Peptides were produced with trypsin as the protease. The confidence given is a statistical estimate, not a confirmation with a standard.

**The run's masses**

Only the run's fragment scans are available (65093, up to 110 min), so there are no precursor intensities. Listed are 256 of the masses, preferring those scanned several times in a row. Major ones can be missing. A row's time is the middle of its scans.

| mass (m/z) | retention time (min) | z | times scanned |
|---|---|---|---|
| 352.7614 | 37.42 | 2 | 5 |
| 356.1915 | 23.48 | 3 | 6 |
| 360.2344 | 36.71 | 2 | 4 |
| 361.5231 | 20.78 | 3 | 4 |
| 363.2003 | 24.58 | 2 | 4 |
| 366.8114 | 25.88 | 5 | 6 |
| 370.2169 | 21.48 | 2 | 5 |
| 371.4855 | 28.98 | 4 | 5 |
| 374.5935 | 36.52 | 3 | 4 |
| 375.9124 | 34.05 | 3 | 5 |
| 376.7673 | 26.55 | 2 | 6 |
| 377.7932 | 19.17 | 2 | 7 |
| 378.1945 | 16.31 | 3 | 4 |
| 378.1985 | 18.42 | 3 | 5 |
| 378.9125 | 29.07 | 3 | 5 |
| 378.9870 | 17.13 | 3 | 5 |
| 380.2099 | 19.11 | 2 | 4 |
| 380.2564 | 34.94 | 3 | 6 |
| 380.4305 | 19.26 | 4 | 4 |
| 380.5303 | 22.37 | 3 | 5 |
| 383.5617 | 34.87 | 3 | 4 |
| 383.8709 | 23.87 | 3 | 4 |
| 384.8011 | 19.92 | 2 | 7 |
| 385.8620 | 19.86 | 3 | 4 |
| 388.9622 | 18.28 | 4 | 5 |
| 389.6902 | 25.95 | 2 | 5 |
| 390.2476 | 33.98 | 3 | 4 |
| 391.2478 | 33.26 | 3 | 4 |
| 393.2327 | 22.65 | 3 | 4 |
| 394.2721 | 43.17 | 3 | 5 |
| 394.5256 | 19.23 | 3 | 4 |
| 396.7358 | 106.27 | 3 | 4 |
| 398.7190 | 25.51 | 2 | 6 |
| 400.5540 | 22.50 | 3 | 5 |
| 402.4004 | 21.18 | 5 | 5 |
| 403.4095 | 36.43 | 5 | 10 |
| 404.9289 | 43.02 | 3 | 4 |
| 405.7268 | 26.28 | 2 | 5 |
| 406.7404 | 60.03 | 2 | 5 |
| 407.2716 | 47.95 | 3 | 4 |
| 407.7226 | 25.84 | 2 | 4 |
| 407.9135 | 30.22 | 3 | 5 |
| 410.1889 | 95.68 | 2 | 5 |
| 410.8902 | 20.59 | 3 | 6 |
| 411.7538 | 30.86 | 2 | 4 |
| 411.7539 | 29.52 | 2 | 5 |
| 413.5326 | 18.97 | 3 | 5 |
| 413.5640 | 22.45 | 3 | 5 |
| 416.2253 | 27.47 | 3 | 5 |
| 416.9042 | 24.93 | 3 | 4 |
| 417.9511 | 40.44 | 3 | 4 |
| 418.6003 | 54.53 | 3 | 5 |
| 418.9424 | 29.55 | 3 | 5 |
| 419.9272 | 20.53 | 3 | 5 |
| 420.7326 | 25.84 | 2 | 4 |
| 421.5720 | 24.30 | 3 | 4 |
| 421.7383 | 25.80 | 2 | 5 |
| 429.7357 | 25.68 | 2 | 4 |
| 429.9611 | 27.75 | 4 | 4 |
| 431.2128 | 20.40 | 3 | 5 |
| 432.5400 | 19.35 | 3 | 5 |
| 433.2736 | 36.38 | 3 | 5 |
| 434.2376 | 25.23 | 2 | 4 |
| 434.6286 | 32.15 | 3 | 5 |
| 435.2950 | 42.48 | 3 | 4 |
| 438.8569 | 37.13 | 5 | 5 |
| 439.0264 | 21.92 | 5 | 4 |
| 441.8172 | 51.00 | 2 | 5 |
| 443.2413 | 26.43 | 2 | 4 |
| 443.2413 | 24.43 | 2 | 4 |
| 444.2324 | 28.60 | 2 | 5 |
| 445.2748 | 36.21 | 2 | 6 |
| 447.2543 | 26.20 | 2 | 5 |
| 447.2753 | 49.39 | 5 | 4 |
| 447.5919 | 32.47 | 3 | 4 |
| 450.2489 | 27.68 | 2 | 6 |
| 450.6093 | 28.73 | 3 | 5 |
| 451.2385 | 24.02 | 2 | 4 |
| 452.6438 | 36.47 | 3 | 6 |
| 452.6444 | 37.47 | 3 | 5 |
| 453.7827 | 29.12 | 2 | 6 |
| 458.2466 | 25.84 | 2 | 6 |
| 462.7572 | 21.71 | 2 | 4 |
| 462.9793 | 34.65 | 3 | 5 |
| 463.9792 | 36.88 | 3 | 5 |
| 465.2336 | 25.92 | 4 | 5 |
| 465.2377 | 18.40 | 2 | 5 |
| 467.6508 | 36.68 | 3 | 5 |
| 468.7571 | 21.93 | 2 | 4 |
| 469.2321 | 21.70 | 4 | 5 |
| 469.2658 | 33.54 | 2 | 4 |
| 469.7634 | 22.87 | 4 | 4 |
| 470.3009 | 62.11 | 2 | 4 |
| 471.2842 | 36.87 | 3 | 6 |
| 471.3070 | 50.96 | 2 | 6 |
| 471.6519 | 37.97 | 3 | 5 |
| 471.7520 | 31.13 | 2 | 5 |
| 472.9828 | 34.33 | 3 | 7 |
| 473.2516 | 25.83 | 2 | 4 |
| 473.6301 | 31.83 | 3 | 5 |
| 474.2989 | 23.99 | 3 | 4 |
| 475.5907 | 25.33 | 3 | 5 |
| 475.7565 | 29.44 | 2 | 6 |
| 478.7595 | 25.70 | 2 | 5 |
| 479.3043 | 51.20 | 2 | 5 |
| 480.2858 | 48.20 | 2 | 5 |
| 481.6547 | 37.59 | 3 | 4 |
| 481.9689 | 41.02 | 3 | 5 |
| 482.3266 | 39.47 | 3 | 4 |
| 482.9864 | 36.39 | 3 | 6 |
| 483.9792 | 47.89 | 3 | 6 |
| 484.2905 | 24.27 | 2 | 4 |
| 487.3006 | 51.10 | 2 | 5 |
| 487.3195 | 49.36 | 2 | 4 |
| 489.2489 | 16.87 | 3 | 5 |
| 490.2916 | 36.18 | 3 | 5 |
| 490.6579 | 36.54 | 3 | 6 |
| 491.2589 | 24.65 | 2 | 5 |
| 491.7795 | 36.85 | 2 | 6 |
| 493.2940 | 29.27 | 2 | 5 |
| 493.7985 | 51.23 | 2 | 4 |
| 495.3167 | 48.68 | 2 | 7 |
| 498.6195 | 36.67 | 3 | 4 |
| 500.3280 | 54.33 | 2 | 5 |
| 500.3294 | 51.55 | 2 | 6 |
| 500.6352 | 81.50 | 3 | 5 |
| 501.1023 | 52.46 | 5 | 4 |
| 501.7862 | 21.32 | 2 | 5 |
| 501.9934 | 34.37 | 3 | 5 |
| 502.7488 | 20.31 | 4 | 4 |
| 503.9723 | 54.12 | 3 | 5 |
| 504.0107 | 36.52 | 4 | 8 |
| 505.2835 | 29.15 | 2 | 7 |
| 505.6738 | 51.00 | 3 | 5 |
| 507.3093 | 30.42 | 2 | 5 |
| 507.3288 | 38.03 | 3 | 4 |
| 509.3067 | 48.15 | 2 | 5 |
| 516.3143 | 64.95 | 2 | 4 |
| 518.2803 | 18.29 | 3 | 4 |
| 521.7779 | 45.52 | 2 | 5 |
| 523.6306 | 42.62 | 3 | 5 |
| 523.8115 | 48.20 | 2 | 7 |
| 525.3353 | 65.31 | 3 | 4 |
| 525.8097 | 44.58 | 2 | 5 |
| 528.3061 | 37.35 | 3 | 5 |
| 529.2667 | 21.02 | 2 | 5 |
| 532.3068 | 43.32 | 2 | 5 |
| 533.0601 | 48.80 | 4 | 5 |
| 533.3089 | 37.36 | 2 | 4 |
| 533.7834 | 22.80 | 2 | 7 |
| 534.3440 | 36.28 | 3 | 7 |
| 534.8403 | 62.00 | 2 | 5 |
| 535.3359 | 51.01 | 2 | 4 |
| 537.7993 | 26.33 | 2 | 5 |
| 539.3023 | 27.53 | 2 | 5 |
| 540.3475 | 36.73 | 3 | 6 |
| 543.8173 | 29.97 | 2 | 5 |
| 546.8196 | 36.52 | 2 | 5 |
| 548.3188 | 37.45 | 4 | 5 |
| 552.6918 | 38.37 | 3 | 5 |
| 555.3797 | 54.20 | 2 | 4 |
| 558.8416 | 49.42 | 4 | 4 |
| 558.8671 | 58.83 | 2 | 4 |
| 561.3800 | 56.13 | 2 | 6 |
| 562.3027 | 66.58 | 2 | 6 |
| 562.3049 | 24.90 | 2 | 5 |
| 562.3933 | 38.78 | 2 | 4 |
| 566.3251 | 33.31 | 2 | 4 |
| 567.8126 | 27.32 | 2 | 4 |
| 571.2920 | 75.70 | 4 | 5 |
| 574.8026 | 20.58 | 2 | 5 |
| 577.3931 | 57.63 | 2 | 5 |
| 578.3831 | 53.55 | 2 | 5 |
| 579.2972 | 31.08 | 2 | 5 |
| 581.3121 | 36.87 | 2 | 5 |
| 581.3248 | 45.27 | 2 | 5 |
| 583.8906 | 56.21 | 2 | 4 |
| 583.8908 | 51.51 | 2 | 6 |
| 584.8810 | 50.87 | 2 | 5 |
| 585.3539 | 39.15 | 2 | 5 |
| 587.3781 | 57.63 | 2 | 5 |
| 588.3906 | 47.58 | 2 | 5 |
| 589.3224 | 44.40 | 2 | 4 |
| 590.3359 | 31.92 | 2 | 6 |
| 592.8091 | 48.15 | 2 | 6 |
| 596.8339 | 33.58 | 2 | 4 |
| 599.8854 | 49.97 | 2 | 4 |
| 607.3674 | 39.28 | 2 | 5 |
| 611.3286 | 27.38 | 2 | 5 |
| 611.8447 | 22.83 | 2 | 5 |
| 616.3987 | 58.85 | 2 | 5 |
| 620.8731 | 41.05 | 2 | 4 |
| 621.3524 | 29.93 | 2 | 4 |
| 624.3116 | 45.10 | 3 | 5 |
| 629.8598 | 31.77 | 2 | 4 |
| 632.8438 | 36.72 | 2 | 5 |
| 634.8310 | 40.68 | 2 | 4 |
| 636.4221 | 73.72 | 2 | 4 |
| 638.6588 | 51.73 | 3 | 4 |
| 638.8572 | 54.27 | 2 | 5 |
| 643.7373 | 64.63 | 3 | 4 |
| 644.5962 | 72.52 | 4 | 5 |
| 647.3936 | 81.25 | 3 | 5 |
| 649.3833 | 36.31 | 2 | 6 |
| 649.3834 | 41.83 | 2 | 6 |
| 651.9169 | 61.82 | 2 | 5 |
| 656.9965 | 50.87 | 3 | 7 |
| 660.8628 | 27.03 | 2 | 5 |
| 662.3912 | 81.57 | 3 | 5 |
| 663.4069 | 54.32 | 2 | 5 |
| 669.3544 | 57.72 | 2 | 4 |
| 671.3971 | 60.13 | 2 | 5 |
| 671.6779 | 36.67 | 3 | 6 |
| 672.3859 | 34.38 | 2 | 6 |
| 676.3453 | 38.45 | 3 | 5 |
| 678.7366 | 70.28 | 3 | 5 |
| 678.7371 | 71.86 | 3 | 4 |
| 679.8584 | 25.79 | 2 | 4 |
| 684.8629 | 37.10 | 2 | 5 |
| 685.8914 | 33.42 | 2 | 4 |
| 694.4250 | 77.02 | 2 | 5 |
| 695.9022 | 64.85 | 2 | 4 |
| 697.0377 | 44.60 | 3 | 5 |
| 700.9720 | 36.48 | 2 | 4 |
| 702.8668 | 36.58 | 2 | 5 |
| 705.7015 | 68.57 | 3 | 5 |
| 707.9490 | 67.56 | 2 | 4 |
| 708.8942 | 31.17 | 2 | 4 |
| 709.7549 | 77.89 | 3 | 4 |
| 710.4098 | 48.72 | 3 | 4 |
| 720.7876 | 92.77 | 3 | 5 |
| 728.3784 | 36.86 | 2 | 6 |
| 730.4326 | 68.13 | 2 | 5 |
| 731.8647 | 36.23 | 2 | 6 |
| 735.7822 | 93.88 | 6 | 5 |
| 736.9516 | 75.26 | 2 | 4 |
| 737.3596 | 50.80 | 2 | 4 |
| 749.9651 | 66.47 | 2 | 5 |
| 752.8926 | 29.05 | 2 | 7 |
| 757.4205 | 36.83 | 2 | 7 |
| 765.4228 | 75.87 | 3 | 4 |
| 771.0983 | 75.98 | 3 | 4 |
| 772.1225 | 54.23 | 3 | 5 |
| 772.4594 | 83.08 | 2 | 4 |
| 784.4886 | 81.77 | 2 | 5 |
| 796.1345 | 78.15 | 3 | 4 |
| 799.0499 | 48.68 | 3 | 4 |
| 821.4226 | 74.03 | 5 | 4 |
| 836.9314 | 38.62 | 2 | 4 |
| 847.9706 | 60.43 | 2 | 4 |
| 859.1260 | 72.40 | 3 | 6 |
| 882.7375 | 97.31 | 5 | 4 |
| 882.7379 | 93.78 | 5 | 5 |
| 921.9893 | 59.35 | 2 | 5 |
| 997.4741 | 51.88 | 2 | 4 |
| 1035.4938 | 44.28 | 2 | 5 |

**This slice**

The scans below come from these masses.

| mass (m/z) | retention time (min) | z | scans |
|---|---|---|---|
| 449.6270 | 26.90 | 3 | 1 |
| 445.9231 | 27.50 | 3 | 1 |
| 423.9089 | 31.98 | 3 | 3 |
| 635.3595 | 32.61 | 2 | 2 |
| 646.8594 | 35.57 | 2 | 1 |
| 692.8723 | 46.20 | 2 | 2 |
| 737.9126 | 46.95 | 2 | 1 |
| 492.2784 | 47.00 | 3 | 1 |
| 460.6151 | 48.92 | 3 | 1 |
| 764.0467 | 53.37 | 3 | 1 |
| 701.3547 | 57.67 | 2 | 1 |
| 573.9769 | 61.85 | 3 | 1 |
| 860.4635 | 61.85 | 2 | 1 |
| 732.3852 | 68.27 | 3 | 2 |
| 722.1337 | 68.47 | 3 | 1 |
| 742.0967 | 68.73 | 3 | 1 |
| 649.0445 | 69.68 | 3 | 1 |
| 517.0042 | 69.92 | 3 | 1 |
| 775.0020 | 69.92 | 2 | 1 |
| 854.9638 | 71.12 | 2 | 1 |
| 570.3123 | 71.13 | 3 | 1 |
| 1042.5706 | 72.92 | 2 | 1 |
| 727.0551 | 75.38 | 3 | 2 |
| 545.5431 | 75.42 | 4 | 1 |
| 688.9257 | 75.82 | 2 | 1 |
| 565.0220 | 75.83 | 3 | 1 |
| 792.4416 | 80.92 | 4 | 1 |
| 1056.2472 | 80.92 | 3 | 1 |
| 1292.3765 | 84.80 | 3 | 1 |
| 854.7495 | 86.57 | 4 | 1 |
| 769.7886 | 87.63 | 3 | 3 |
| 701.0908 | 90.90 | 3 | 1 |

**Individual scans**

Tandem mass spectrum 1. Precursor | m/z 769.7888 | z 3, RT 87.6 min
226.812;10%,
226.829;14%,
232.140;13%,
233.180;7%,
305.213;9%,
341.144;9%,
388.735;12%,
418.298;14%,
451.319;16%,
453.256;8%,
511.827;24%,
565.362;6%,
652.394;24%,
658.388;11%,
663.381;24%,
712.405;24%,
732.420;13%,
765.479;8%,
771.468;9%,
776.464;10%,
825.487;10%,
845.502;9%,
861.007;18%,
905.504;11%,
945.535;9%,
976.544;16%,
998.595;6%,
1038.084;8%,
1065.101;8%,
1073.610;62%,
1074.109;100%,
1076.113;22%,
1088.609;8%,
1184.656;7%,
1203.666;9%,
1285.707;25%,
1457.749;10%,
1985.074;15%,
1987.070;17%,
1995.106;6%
Peak assignments: 232.14 y2, 305.21 tag ion, 418.30 b1, 511.83 b4²⁺, 658.39 y6, 712.41 b8²⁺, 771.47 y7, 825.49 b10²⁺, 861.01 b11²⁺, 945.54 y15²⁺, 998.60 y9, 1184.66 y11, 1285.71 y12, 1457.75 y14
Best match: [TMTpro]-LK[TMTpro]GN[Deamidated]TGENLLALLEGR (prob. 98%)

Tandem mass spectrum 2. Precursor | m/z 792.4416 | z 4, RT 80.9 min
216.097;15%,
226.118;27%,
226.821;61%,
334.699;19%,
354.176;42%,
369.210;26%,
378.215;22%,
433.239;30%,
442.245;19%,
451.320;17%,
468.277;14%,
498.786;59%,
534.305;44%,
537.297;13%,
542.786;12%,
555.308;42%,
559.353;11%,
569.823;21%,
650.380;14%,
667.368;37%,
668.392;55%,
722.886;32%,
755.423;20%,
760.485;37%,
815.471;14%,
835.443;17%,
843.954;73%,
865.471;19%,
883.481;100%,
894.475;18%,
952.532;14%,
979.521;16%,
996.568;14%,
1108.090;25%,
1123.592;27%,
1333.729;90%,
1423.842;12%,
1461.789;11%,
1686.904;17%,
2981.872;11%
Peak assignments: 216.10 int. SQ, 226.12 int. PQ, 354.18 int. PQQ, 369.21 int. GLTP, 468.28 b1, 537.30 b2-H2O, 555.31 b2, 559.35 y5, 650.38 b3-H2O, 667.37 y12²⁺, 668.39 b3, 722.89 y13-NH3²⁺, 755.42 b4, 815.47 y7, 835.44 y15-NH3²⁺, 843.95 y15²⁺, 865.47 b5-H2O, 883.48 b5, 894.48 y16²⁺, 952.53 y8, 979.52 y18²⁺, 996.57 b6, 1123.59 y10, 1333.73 y12, 1461.79 y13, 1686.90 y15
Best match: [TMTpro]-YSISQLAAAGLTPQQPLGNHQQASLLR (prob. 90%)

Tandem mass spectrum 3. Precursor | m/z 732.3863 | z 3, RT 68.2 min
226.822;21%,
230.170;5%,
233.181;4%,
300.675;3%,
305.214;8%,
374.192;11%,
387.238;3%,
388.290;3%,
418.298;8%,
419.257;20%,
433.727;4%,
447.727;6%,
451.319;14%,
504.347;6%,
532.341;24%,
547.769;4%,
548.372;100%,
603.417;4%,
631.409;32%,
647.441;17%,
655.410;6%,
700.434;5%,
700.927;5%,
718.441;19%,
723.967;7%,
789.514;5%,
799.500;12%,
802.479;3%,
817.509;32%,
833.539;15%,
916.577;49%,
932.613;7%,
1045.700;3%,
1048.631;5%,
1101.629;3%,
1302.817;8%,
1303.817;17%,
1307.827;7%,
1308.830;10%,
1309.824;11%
Peak assignments: 300.68 b3²⁺, 305.21 tag ion, 374.19 b4²⁺, 447.73 b5²⁺, 451.32 y1, 547.77 b7²⁺, 655.41 y3, 802.48 y4, 1101.63 y7
Best match: [TMTpro]-THGM[Oxidation]FAEPTTFGFK[TMTpro] (prob. 90%)
Likely co-fragmented peptide: [TMTpro]-NLVSVVPK[TMTpro], 2+, precursor 732.47. Ions: 532.34 b2, 548.37 y2, 631.41 b3, 647.44 y3, 718.44 b4, 817.51 b5, 833.54 y5, 916.58 b6, 932.61 y6, 1045.70 y7

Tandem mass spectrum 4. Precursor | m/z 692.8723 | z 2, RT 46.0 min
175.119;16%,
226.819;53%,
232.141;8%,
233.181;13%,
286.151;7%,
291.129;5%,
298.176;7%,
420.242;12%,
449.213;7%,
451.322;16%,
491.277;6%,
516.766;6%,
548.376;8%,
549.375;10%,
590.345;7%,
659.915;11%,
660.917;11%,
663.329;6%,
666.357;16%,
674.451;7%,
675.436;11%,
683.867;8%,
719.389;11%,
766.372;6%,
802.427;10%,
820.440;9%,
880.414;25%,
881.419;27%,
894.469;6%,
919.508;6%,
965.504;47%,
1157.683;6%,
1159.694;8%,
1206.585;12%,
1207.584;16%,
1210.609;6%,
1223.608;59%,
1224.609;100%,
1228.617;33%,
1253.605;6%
Peak assignments: 175.12 y1, 286.15 y2-NH3, 420.24 b1, 449.21 y3-NH3, 491.28 b2, 590.35 b3, 666.36 y5, 683.87 prec-H2O²⁺, 719.39 b4, 802.43 b5-H2O, 820.44 b5, 894.47 y7, 919.51 b6, 965.50 y8, 1210.61 b8
Best match: [TMTpro]-DAVETVYQR (prob. 99%)

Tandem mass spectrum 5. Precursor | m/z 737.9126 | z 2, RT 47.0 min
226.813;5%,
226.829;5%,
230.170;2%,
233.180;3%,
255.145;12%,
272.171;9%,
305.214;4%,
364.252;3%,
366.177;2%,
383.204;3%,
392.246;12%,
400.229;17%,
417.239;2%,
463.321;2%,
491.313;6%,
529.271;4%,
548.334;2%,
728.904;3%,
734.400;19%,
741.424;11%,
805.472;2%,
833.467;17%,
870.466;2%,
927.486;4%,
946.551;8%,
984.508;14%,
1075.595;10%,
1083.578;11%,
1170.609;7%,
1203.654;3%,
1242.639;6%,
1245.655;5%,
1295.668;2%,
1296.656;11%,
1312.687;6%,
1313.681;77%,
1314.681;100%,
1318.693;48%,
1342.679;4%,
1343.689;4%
Peak assignments: 255.15 y2-NH3, 272.17 y2, 305.21 tag ion, 364.25 a1, 383.20 y3-NH3, 392.25 b1, 400.23 y3, 463.32 a2, 491.31 b2, 529.27 y4, 548.33 b3, 728.90 prec-H2O²⁺, 734.40 b5, 741.42 y6, 805.47 a6, 833.47 b6, 870.47 y7, 927.49 y8, 946.55 b7, 984.51 y9, 1075.60 b8, 1083.58 y10, 1203.65 b9
Best match: [TMTpro]-SVGGEVIEQPR (prob. 99%)

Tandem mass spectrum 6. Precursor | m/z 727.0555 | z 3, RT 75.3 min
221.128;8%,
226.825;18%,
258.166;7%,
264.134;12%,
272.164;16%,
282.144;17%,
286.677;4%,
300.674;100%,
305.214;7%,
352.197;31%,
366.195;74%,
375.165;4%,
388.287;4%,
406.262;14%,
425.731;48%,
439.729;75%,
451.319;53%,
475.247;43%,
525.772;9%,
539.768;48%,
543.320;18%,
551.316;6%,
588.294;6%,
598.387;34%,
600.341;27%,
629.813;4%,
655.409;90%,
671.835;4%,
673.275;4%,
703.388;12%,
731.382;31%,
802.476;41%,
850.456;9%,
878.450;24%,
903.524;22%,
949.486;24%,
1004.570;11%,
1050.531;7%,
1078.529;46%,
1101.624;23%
Relative to scan 3, this peptide measures about 15.99 Da lighter. The peaks in common include that scan's b3²⁺, y1, y3, y4 and y7. Shifted by that mass, divided by the ion's charge: that scan's b4²⁺ to 366.20, b5²⁺ to 439.73, b7²⁺ to 539.77.
Peak assignments: 272.16 b2²⁺, 300.67 b3²⁺, 305.21 tag ion, 366.20 b4²⁺, 406.26 b1, 439.73 b5²⁺, 451.32 y1, 475.25 b6²⁺, 539.77 b7²⁺, 543.32 b2, 551.32 y7²⁺, 588.29 b8²⁺, 598.39 y2, 600.34 b3, 629.81 b9-H2O²⁺, 655.41 y3, 703.39 a4, 731.38 b4, 802.48 y4, 850.46 a5, 878.45 b5, 903.52 y5, 949.49 b6, 1004.57 y6, 1050.53 a7, 1078.53 b7, 1101.62 y7
Best match: [TMTpro]-THGMFAEPTTFGFK[TMTpro] (prob. 99%)

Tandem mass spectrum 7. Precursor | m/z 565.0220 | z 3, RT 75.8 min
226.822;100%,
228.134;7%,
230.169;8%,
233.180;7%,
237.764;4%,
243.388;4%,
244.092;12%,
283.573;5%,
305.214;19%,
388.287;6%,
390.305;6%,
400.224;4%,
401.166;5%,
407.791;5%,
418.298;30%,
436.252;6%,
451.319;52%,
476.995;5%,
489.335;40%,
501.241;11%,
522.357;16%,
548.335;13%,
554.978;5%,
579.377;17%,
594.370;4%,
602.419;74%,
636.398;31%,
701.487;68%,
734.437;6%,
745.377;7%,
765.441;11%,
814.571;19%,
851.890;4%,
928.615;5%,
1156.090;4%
Peak assignments: 228.13 int. LN, 244.09 int. NE, 305.21 tag ion, 390.31 a1, 418.30 b1, 451.32 y1, 489.34 b2, 522.36 y2, 579.38 y3, 602.42 b3, 636.40 y4, 701.49 b4, 765.44 y5, 814.57 b5, 928.62 b6
Best match: [TMTpro]-IAIVLNEGGAK[TMTpro] (prob. 99%)

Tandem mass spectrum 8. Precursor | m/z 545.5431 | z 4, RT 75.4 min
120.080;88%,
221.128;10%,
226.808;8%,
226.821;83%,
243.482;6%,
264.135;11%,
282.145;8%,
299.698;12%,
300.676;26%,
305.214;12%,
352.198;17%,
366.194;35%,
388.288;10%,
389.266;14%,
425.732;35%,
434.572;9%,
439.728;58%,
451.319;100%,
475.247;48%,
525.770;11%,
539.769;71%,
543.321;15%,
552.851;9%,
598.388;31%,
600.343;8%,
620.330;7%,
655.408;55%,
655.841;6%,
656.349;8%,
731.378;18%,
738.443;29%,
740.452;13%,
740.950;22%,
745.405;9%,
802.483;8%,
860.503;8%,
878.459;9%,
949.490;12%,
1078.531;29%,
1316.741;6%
Same neutral mass as scan 6, at another charge and at about the same time. Shared peaks include that scan's b6, b6²⁺, b7, b7²⁺, y1, y2, y3 and y4.
Peak assignments: 120.08 imm. F, 299.70 y2²⁺, 300.68 b3²⁺, 305.21 tag ion, 366.19 b4²⁺, 439.73 b5²⁺, 451.32 y1, 475.25 b6²⁺, 539.77 b7²⁺, 543.32 b2, 598.39 y2, 600.34 b3, 655.41 y3, 731.38 b4, 802.48 y4, 878.46 b5, 949.49 b6, 1078.53 b7
Best match: [TMTpro]-THGMFAEPTTFGFK[TMTpro] (prob. 99%)

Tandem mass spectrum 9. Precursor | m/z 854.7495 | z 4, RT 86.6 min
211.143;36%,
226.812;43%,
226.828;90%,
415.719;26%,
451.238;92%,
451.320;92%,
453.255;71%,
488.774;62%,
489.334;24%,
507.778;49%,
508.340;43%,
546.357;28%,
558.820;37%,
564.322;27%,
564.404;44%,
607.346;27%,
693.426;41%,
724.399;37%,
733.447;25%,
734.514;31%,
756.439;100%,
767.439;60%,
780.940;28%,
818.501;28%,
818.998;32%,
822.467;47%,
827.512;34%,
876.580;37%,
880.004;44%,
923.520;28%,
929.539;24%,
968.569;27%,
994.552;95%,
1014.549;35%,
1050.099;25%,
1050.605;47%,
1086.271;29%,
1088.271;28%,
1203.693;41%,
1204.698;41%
Peak assignments: 451.32 y1, 489.33 b2, 546.36 b3, 564.40 y2, 693.43 b4, 734.51 y4, 818.50 y10²⁺, 819.00 y10²⁺ isotope, 822.47 b5, 876.58 y6, 923.52 b6, 968.57 y14²⁺, 994.55 b7, 1050.10 y15²⁺, 1050.61 y15²⁺ isotope, 1203.69 y9, 1204.70 b9
Best match: [TMTpro]-ALGFETAPILYGGSVK[TMTpro]PDN[Deamidated]AAGLIK[TMTpro] (prob. 95%)

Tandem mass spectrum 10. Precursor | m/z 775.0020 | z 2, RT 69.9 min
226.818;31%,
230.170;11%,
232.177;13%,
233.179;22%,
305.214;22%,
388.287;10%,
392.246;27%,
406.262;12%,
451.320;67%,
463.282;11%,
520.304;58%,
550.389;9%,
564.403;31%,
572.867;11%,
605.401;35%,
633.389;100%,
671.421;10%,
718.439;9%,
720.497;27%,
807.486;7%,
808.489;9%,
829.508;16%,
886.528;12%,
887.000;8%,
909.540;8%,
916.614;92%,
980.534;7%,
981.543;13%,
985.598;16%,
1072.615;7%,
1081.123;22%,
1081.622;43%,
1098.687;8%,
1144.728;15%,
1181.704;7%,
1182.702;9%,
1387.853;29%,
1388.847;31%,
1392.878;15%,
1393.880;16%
Peak assignments: 305.21 tag ion, 392.25 b1, 451.32 y1, 463.28 b2, 520.30 b3, 564.40 y2, 633.39 b4, 720.50 y4, 829.51 b6, 886.53 b7, 916.61 y6, 985.60 b8, 1098.69 b9
Best match: [TMTpro]-SAGIPVGVIK[TMTpro] (prob. 99%)

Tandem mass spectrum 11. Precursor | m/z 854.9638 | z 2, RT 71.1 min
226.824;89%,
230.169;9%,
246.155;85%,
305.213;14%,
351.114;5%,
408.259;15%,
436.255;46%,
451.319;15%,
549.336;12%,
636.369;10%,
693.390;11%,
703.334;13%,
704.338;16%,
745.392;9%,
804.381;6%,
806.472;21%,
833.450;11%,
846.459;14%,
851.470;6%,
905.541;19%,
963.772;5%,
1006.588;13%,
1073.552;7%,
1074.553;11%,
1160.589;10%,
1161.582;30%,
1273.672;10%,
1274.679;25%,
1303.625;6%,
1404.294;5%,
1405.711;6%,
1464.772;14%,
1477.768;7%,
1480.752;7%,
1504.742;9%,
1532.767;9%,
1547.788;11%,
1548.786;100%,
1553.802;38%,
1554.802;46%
Peak assignments: 246.16 y2, 305.21 tag ion, 408.26 a1, 436.26 b1, 549.34 b2, 636.37 b3, 693.39 b4, 703.33 y7, 804.38 y8, 806.47 b5, 905.54 b6, 1006.59 b7, 1073.55 y11, 1160.59 y12, 1273.67 y13
Best match: [TMTpro]-MLSGLVTPTSGDAR (prob. 99%)

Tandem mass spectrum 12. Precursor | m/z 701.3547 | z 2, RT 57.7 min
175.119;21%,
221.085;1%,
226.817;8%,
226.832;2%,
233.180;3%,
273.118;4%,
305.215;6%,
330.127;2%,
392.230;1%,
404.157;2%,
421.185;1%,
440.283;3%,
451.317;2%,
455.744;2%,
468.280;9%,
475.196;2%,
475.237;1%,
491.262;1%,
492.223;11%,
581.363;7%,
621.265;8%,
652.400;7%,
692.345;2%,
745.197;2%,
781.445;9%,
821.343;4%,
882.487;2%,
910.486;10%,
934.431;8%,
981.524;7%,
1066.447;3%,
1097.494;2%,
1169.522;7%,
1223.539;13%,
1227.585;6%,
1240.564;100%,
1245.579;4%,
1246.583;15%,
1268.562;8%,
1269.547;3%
Peak assignments: 175.12 y1, 273.12 y2-NH3, 305.22 tag ion, 330.13 int. AEQ[Deamidated], 404.16 y3-NH3, 421.19 y3, 440.28 a1, 468.28 b1, 475.20 y4-NH3, 492.22 y4, 581.36 b2, 621.27 y5, 652.40 b3, 692.35 prec-H2O²⁺, 781.45 b4, 821.34 y7, 882.49 a5, 910.49 b5, 934.43 y8, 981.52 b6, 1227.59 b8
Best match: [TMTpro]-YLAEQ[Deamidated]AMDR (prob. 99%)

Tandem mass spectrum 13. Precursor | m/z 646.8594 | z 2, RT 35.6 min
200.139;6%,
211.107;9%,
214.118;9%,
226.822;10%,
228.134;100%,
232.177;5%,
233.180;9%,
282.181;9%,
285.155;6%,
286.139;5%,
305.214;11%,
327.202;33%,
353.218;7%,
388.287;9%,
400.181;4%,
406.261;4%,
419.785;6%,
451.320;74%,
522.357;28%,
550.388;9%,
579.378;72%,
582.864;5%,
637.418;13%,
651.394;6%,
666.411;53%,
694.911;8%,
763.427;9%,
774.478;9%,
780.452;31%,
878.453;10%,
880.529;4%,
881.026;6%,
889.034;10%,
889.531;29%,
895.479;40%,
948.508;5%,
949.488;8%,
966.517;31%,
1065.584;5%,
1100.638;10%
Peak assignments: 200.14 a2, 211.11 b2-NH3, 214.12 int. NV, 228.13 b2, 285.16 int. NVA, 286.14 int. VAD, 305.21 tag ion, 327.20 b3, 400.18 int. NVAD, 451.32 y1, 522.36 y2, 579.38 y3, 666.41 y4, 763.43 y5-NH3, 780.45 y5, 878.45 y6-NH3, 895.48 y6, 948.51 y7-H2O, 949.49 y7-NH3, 966.52 y7, 1065.58 y8
Best match: LNVADNSGAK[TMTpro] (prob. 99%)

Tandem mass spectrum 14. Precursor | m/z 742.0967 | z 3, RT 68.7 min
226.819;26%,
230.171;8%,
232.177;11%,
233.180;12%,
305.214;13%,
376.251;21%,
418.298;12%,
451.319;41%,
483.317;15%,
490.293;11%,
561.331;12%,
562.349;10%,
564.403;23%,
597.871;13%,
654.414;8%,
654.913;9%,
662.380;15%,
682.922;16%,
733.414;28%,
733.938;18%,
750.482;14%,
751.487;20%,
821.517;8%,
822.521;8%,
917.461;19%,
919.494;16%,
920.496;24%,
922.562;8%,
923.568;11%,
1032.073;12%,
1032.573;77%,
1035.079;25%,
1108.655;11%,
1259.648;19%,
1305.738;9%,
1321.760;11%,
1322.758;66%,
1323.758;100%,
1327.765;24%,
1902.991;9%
Peak assignments: 305.21 tag ion, 418.30 b1, 483.32 b3²⁺, 562.35 b5²⁺, 597.87 b6²⁺, 654.41 b7²⁺, 654.91 b7²⁺ isotope, 682.92 b8²⁺, 917.46 y10, 1259.65 y14
Best match: [TMTpro]-IK[TMTpro]DGTALGVAMANAAGR (prob. 90%)
Likely co-fragmented peptide: [TMTpro]-ANATAWLK[TMTpro], 2+, precursor 741.95. Ions: 451.32 y1, 490.29 b2, 561.33 b3, 564.40 y2, 662.38 b4, 733.41 b5, 750.48 y3, 821.52 y4, 919.49 b6, 922.56 y5, 1032.57 b7

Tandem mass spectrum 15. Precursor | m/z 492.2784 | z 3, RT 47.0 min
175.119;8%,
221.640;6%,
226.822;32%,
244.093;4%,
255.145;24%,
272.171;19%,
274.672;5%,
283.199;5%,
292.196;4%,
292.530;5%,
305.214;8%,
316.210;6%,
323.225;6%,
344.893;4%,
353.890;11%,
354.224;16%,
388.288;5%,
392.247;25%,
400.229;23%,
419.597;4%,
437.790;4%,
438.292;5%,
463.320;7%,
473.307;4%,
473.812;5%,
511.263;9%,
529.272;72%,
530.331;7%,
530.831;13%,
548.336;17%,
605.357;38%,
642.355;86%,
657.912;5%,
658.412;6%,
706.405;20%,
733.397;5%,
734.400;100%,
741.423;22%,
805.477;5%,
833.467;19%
Same neutral mass as scan 5, in a different charge state and at about the same time. The peaks in common include that scan's b1, b3, b5, b6, y2, y3, y4 and y6.
Peak assignments: 175.12 y1, 244.09 int. GGE, 255.15 y2-NH3, 272.17 y2, 305.21 tag ion, 392.25 b1, 400.23 y3, 463.32 a2, 473.31 b2-H2O, 511.26 y4-H2O, 529.27 y4, 548.34 b3, 605.36 b4, 642.36 y5, 706.41 a5, 734.40 b5, 741.42 y6, 805.48 a6, 833.47 b6
Best match: [TMTpro]-SVGGEVIEQPR (prob. 99%)

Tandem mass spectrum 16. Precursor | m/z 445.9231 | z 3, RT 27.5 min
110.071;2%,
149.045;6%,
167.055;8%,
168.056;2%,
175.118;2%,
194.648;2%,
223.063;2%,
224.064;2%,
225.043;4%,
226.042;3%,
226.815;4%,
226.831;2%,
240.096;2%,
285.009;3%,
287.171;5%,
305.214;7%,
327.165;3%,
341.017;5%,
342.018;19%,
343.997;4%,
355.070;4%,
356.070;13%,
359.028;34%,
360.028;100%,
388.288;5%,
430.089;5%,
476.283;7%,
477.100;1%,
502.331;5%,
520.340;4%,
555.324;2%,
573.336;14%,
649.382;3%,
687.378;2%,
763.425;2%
Peak assignments: 175.12 y1, 287.17 y5²⁺, 305.21 tag ion, 476.28 y4, 502.33 b2-H2O, 520.34 b2, 555.32 y5-H2O, 573.34 y5, 649.38 b3, 687.38 y6, 763.43 b4
Best match: K[TMTpro]SENPSITR (prob. 90%)

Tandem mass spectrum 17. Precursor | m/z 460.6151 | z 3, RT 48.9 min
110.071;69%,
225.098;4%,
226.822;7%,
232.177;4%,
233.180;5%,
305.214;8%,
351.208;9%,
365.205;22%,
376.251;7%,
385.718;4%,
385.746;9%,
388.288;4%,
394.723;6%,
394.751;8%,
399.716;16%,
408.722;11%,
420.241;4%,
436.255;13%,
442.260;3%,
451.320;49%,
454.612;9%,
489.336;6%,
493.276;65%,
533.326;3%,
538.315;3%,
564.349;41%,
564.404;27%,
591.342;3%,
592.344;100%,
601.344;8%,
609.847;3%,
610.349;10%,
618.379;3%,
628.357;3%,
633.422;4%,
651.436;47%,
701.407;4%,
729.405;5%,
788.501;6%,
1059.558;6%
Peak assignments: 110.07 imm. H, 225.10 int. HS, 305.21 tag ion, 365.21 b4²⁺, 385.75 y4-H2O²⁺, 394.75 y4²⁺, 399.72 b5-H2O²⁺, 408.72 b5²⁺, 436.26 b1, 451.32 y1, 454.61 prec-H2O³⁺, 493.28 b2, 564.35 a3, 564.40 y2, 592.34 b3, 633.42 y3-H2O, 651.44 y3, 701.41 a4, 729.41 b4, 788.50 y4
Best match: [TMTpro]-MGVHSLK[TMTpro] (prob. 99%)

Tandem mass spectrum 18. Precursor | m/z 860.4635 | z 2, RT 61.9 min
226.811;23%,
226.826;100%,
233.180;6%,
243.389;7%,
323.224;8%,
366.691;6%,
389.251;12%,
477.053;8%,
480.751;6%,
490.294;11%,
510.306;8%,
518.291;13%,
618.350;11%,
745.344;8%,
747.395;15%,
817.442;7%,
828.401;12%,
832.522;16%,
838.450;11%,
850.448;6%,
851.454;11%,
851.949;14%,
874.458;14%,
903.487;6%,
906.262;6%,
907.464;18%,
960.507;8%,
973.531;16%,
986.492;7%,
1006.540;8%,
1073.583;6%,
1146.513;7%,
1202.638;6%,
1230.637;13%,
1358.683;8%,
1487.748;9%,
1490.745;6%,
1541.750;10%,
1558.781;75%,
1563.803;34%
Peak assignments: 389.25 y3, 490.29 b2, 518.29 y4, 618.35 b4, 747.40 b5, 817.44 y7, 851.45 prec-H2O²⁺, 851.95 prec-NH3²⁺, 874.46 y8, 903.49 b7, 960.51 b8, 973.53 y9, 1073.58 b9, 1202.64 b10, 1230.64 y12, 1358.68 y13
Best match: [TMTpro]-GQGAEVGGLEELTR (prob. 99%)

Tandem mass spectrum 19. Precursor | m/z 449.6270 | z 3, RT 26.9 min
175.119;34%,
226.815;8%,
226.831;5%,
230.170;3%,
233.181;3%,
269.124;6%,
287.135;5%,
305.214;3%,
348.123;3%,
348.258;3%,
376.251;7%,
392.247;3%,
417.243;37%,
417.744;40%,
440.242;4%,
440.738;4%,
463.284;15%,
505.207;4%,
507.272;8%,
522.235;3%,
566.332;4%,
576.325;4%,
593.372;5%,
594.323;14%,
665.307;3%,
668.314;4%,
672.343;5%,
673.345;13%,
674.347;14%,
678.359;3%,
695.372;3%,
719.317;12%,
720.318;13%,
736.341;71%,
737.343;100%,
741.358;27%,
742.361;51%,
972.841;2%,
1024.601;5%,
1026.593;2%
Peak assignments: -
Best match: not identified

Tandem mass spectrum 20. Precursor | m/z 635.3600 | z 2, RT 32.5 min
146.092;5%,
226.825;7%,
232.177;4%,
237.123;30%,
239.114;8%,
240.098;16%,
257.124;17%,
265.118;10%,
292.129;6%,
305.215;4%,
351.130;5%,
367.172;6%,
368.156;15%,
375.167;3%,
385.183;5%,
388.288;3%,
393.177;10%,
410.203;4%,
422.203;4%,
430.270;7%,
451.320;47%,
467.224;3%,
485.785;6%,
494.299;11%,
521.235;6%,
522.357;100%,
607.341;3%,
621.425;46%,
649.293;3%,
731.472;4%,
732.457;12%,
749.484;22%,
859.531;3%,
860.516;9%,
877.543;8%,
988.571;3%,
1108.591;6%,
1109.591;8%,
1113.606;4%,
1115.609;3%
Peak assignments: 237.12 a2, 257.12 int. QQ, 265.12 b2, 292.13 int. YQ, 305.22 tag ion, 375.17 b3-H2O, 385.18 int. QQQ, 393.18 b3, 451.32 y1, 521.24 b4, 522.36 y2, 621.43 y3, 649.29 b5, 731.47 y4-H2O, 732.46 y4-NH3, 749.48 y4, 860.52 y5-NH3, 877.54 y5, 988.57 y6-NH3
Best match: TYQQQVAK[TMTpro] (prob. 99%)

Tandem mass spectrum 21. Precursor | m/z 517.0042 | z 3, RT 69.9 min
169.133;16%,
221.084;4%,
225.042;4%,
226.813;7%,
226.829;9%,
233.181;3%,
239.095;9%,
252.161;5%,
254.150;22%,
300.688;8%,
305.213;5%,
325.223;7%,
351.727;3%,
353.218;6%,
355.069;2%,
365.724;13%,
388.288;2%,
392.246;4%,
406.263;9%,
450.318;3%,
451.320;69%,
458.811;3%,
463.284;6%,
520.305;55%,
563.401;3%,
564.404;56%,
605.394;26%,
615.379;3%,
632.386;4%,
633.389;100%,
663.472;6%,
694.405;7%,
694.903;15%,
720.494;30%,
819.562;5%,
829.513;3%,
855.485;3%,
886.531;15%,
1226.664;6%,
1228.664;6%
The same neutral mass as scan 10, in a different charge state and at about the same time. The peaks in common include that scan's b2, b3, b4, b6, b7, y1, y2 and y4.
Peak assignments: 254.15 int. PVG, 305.21 tag ion, 353.22 int. PVGV, 392.25 b1, 451.32 y1, 458.81 y6²⁺, 463.28 b2, 520.31 b3, 564.40 y2, 605.39 a4, 615.38 b4-H2O, 633.39 b4, 663.47 y3, 720.49 y4, 819.56 y5, 829.51 b6, 886.53 b7
Best match: [TMTpro]-SAGIPVGVIK[TMTpro] (prob. 99%)

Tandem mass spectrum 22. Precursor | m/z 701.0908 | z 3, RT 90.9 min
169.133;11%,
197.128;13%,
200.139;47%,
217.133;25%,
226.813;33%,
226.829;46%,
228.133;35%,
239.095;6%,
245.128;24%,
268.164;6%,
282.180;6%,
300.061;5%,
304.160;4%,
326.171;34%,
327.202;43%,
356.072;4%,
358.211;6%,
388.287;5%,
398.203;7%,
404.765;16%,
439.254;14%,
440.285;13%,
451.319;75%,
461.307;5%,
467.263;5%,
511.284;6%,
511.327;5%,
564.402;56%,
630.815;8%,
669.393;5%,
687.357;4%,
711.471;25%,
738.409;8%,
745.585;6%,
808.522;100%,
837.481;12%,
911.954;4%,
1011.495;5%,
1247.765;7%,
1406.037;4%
Peak assignments: 169.13 int. VP-CO, 197.13 int. VP, 200.14 a2, 217.13 int. PF-CO, 228.13 b2, 245.13 int. PF, 326.17 int. PVE, 327.20 b3, 358.21 int. LPF, 404.77 y4²⁺, 439.25 int. PVEL, 440.29 b4, 451.32 y1, 461.31 y5²⁺, 511.33 b5, 564.40 y2, 669.39 b7, 711.47 y3, 738.41 b8-H2O, 808.52 y4, 837.48 b9-H2O
Best match: NIVIATGSVPVELPFLK[TMTpro] (prob. 99%)

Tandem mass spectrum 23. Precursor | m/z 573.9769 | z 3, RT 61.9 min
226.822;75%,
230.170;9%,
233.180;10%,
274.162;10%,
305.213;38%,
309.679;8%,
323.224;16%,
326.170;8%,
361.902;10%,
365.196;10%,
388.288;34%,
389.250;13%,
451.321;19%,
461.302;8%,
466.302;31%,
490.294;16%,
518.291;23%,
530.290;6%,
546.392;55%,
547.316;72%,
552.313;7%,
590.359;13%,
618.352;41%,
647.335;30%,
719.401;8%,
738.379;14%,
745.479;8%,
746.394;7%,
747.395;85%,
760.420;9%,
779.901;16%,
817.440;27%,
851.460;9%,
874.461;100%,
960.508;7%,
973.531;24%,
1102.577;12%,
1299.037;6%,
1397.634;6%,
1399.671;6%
Same neutral mass as scan 18, at another charge and at about the same time. Recurring here: scan 18's b4, b5, b8, y3, y4, y7, y8 and y9.
Peak assignments: 305.21 tag ion, 389.25 y3, 490.29 b2, 518.29 y4, 530.29 b3-NH3, 547.32 b3, 590.36 a4, 618.35 b4, 647.34 y5, 719.40 a5, 747.40 b5, 760.42 y6, 817.44 y7, 874.46 y8, 960.51 b8, 973.53 y9, 1102.58 y10
Best match: [TMTpro]-GQGAEVGGLEELTR (prob. 99%)

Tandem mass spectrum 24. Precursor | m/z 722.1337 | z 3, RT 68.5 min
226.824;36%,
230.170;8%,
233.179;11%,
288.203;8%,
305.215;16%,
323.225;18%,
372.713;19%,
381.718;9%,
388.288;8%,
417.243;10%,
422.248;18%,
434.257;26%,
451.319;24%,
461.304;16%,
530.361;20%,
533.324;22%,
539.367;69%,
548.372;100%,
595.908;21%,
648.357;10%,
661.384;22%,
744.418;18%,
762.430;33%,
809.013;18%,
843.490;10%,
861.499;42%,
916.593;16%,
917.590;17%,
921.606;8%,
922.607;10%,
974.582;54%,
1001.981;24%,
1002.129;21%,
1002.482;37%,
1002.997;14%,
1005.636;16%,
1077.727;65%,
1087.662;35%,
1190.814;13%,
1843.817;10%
Peak assignments: 305.22 tag ion, 434.26 b1, 451.32 y1, 530.36 y2-H2O, 533.32 b2, 539.37 y4²⁺, 548.37 y2, 595.91 y5²⁺, 661.38 b3, 744.42 b4-H2O, 762.43 b4, 809.01 b9²⁺, 843.49 b5-H2O, 861.50 b5, 974.58 b6, 1077.73 y4, 1087.66 b7, 1190.81 y5
Best match: [TMTpro]-EVQTVLLPK[TMTpro]PK[TMTpro] (prob. 99%)

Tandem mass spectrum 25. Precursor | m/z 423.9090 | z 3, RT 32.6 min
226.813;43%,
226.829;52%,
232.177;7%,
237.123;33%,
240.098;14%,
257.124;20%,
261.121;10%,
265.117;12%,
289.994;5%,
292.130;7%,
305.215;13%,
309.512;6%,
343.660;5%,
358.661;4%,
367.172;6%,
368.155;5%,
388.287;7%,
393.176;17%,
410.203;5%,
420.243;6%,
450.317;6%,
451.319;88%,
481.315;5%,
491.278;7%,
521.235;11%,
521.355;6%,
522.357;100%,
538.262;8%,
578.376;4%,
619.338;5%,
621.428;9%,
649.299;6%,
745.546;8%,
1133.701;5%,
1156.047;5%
The same neutral mass as scan 20, at another charge and at about the same time. Recurring here: that scan's b2, b3, b4, b5, y1, y2 and y3.
Peak assignments: 237.12 a2, 257.12 int. QQ, 265.12 b2, 292.13 int. YQ, 305.22 tag ion, 393.18 b3, 451.32 y1, 521.24 b4, 522.36 y2, 621.43 y3, 649.30 b5
Best match: TYQQQVAK[TMTpro] (prob. 99%)

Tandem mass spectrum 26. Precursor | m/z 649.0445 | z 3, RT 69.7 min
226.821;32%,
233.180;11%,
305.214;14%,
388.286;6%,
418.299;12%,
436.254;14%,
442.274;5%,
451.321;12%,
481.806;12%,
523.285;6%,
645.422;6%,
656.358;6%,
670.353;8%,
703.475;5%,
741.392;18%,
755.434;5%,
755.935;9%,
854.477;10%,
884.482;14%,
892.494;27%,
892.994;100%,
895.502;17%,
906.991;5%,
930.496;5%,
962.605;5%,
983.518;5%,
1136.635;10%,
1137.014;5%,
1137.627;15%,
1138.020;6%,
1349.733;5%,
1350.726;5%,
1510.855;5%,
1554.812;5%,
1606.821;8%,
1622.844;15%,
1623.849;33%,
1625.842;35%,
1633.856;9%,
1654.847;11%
Peak assignments: 305.21 tag ion, 436.25 b1, 481.81 y5²⁺, 523.29 b2, 670.35 b3, 703.48 y3-NH3, 741.39 b4, 755.43 y10²⁺, 755.94 y10²⁺ isotope, 854.48 b5, 962.61 y5, 983.52 b6
Best match: [TMTpro]-MSFALENQLK[TMTpro]R (prob. 99%)

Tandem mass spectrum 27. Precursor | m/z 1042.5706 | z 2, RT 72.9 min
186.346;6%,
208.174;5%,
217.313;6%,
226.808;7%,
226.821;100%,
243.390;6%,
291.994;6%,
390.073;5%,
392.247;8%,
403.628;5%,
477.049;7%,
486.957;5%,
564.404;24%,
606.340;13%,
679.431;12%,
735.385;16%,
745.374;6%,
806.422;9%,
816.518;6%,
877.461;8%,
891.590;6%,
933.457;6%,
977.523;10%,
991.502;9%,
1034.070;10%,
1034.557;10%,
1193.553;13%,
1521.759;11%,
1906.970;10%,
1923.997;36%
Peak assignments: 392.25 b1, 564.40 y2, 606.34 b3, 679.43 y3, 735.39 b4, 806.42 b5, 877.46 b6, 891.59 y5, 991.50 b7, 1193.55 b9
Best match: [TMTpro]-SVDEAANSDIVDK[TMTpro]L (prob. 99%)

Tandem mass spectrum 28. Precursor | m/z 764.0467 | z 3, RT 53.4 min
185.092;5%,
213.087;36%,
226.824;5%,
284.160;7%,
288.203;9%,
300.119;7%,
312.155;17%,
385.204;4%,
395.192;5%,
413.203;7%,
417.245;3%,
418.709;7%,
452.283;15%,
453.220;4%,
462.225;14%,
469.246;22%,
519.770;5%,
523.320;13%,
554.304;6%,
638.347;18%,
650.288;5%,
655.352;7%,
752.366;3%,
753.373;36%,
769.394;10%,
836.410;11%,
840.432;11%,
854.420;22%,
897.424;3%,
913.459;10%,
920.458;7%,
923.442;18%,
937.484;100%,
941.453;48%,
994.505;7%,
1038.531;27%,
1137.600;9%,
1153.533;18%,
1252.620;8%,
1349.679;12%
Peak assignments: 185.09 int. SP, 213.09 int. PD, 288.20 y2, 300.12 int. SPD, 312.16 int. PDV, 385.20 y6²⁺, 413.20 int. PDVT, 417.25 y3, 452.28 b1, 469.25 y8²⁺, 519.77 y9²⁺, 523.32 b2, 554.30 y4, 638.35 b3, 650.29 int. PANTHE, 655.35 y5, 752.37 y6-NH3, 753.37 b4, 769.39 y6, 836.41 b5-H2O, 840.43 y7, 854.42 b5, 913.46 a6, 920.46 y8-NH3, 923.44 b6-H2O, 937.48 y8, 941.45 b6, 1038.53 y9, 1137.60 y10, 1153.53 b8, 1349.68 y12
Best match: [TMTpro]-FADDTSPDVTPANTHELR (prob. 99%)

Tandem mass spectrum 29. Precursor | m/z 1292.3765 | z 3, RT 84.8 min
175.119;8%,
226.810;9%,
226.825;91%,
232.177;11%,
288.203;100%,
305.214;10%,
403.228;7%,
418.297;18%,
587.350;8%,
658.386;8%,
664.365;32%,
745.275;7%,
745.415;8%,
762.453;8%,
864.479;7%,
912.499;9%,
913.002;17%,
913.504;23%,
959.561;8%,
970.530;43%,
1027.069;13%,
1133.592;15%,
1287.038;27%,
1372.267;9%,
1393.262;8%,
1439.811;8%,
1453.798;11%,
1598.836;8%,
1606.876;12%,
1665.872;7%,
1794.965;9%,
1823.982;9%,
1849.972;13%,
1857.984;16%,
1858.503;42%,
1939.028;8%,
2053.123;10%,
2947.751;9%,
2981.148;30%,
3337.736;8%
Peak assignments: 175.12 y1, 288.20 y2, 305.21 tag ion, 403.23 y3, 418.30 b1, 587.35 y5, 658.39 y6, 664.37 b3, 745.42 y7, 762.45 b8²⁺, 864.48 b5, 912.50 y13²⁺, 913.00 y13²⁺ isotope, 913.50 y13²⁺ 2nd isotope, 959.56 b6-H2O, 970.53 y9, 1133.59 y10, 1823.98 y13
Best match: [TMTpro]-LMDLSINK[TMTpro]NWIDK[TMTpro]EEYPQSAAIDLR (prob. 99%)

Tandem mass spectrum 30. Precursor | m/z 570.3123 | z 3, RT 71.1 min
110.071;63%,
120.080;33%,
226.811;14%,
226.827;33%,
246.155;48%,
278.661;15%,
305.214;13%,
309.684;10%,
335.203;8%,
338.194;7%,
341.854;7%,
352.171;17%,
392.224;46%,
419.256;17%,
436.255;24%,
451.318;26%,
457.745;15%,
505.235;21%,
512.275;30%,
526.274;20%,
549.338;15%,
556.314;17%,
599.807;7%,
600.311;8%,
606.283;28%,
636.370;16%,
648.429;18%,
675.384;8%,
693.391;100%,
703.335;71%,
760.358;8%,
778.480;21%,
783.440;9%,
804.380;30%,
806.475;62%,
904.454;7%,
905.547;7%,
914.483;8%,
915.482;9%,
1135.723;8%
The same neutral mass as scan 11, in a different charge state and at about the same time. Recurring here: scan 11's b2, b3, b4, b5, b6, y2, y7 and y8.
Peak assignments: 246.16 y2, 305.21 tag ion, 352.17 y7²⁺, 436.26 b1, 505.24 y5, 549.34 b2, 606.28 y6, 636.37 b3, 675.38 b4-H2O, 693.39 b4, 703.34 y7, 778.48 a5, 804.38 y8, 806.48 b5, 905.55 b6
Best match: [TMTpro]-MLSGLVTPTSGDAR (prob. 99%)

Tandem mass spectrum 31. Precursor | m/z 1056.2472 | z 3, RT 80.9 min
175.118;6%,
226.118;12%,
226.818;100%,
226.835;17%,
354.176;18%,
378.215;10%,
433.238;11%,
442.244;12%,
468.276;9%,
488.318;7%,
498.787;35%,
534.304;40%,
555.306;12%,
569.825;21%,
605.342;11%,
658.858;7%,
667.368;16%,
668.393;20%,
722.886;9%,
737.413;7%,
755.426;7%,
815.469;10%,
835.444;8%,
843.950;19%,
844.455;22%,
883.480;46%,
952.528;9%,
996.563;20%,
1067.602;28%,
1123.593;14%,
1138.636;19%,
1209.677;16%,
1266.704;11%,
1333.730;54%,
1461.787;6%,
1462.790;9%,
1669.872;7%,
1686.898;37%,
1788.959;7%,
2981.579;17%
The same neutral mass as scan 2, at another charge and at about the same time. The peaks in common include that scan's y7, y8, y10, y12, y12²⁺, y13, y15 and y15²⁺.
Peak assignments: 175.12 y1, 226.12 int. PQ, 354.18 int. PQQ, 468.28 b1, 488.32 y4, 555.31 b2, 658.86 y12-NH3²⁺, 667.37 y12²⁺, 668.39 b3, 722.89 y13-NH3²⁺, 737.41 b4-H2O, 755.43 b4, 815.47 y7, 835.44 y15-NH3²⁺, 843.95 y15²⁺, 844.46 y15²⁺ isotope, 883.48 b5, 952.53 y8, 996.56 b6, 1067.60 b7, 1123.59 y10, 1138.64 b8, 1209.68 b9, 1266.70 b10, 1333.73 y12, 1461.79 y13, 1462.79 y13 isotope, 1669.87 y15-NH3, 1686.90 y15
Best match: [TMTpro]-YSISQLAAAGLTPQQPLGNHQQASLLR (prob. 99%)

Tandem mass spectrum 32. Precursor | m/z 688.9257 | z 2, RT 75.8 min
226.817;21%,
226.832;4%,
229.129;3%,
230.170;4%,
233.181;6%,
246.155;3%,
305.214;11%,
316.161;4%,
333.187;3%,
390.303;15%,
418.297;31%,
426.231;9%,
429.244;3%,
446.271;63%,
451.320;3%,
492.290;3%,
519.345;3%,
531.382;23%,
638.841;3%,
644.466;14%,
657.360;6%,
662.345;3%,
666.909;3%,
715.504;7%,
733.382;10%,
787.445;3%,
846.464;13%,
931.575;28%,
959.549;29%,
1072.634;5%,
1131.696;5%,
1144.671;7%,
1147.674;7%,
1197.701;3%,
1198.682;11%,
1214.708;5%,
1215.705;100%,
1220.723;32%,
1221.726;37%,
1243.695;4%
Peak assignments: 229.13 y2-NH3, 246.16 y2, 305.21 tag ion, 316.16 y3-NH3, 333.19 y3, 390.30 a1, 418.30 b1, 429.24 y4-NH3, 446.27 y4, 531.38 b2, 644.47 b3, 662.35 y6, 715.50 b4, 733.38 y7, 846.46 y8, 931.58 b6, 959.55 y9, 1131.70 b8
Best match: [TMTpro]-ILIATDLSAR (prob. 99%)

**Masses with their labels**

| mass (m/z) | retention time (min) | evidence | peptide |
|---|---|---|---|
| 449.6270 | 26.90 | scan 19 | not assigned |
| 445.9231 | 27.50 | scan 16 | K[TMTpro]SENPSITR |
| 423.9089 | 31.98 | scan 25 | TYQQQVAK[TMTpro] |
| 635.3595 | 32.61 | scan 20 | TYQQQVAK[TMTpro] |
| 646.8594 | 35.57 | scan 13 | LNVADNSGAK[TMTpro] |
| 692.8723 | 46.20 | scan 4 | [TMTpro]-DAVETVYQR |
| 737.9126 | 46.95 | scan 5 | [TMTpro]-SVGGEVIEQPR |
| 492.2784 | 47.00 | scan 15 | [TMTpro]-SVGGEVIEQPR |
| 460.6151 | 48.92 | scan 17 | [TMTpro]-MGVHSLK[TMTpro] |
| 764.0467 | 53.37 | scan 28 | [TMTpro]-FADDTSPDVTPANTHELR |
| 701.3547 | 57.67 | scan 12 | [TMTpro]-YLAEQ[Deamidated]AMDR |
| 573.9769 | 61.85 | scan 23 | [TMTpro]-GQGAEVGGLEELTR |
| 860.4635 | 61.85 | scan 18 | [TMTpro]-GQGAEVGGLEELTR |
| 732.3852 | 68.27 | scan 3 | [TMTpro]-THGM[Oxidation]FAEPTTFGFK[TMTpro] |
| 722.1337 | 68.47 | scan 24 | [TMTpro]-EVQTVLLPK[TMTpro]PK[TMTpro] |
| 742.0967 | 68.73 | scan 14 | [TMTpro]-IK[TMTpro]DGTALGVAMANAAGR |
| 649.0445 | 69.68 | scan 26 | [TMTpro]-MSFALENQLK[TMTpro]R |
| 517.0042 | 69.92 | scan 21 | [TMTpro]-SAGIPVGVIK[TMTpro] |
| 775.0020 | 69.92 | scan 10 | [TMTpro]-SAGIPVGVIK[TMTpro] |
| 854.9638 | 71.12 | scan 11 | [TMTpro]-MLSGLVTPTSGDAR |
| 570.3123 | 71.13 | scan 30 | [TMTpro]-MLSGLVTPTSGDAR |
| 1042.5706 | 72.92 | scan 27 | [TMTpro]-SVDEAANSDIVDK[TMTpro]L |
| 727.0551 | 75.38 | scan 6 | [TMTpro]-THGMFAEPTTFGFK[TMTpro] |
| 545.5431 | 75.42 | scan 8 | [TMTpro]-THGMFAEPTTFGFK[TMTpro] |
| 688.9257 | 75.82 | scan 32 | [TMTpro]-ILIATDLSAR |
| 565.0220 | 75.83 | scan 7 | [TMTpro]-IAIVLNEGGAK[TMTpro] |
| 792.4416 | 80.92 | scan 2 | [TMTpro]-YSISQLAAAGLTPQQPLGNHQQASLLR |
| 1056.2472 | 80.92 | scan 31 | [TMTpro]-YSISQLAAAGLTPQQPLGNHQQASLLR |
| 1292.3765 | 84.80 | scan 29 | [TMTpro]-LMDLSINK[TMTpro]NWIDK[TMTpro]EEYPQSAAIDLR |
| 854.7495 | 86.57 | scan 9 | [TMTpro]-ALGFETAPILYGGSVK[TMTpro]PDN[Deamidated]AAGLIK[TMTpro] |
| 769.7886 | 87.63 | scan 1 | [TMTpro]-LK[TMTpro]GN[Deamidated]TGENLLALLEGR |
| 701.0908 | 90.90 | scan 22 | NIVIATGSVPVELPFLK[TMTpro] |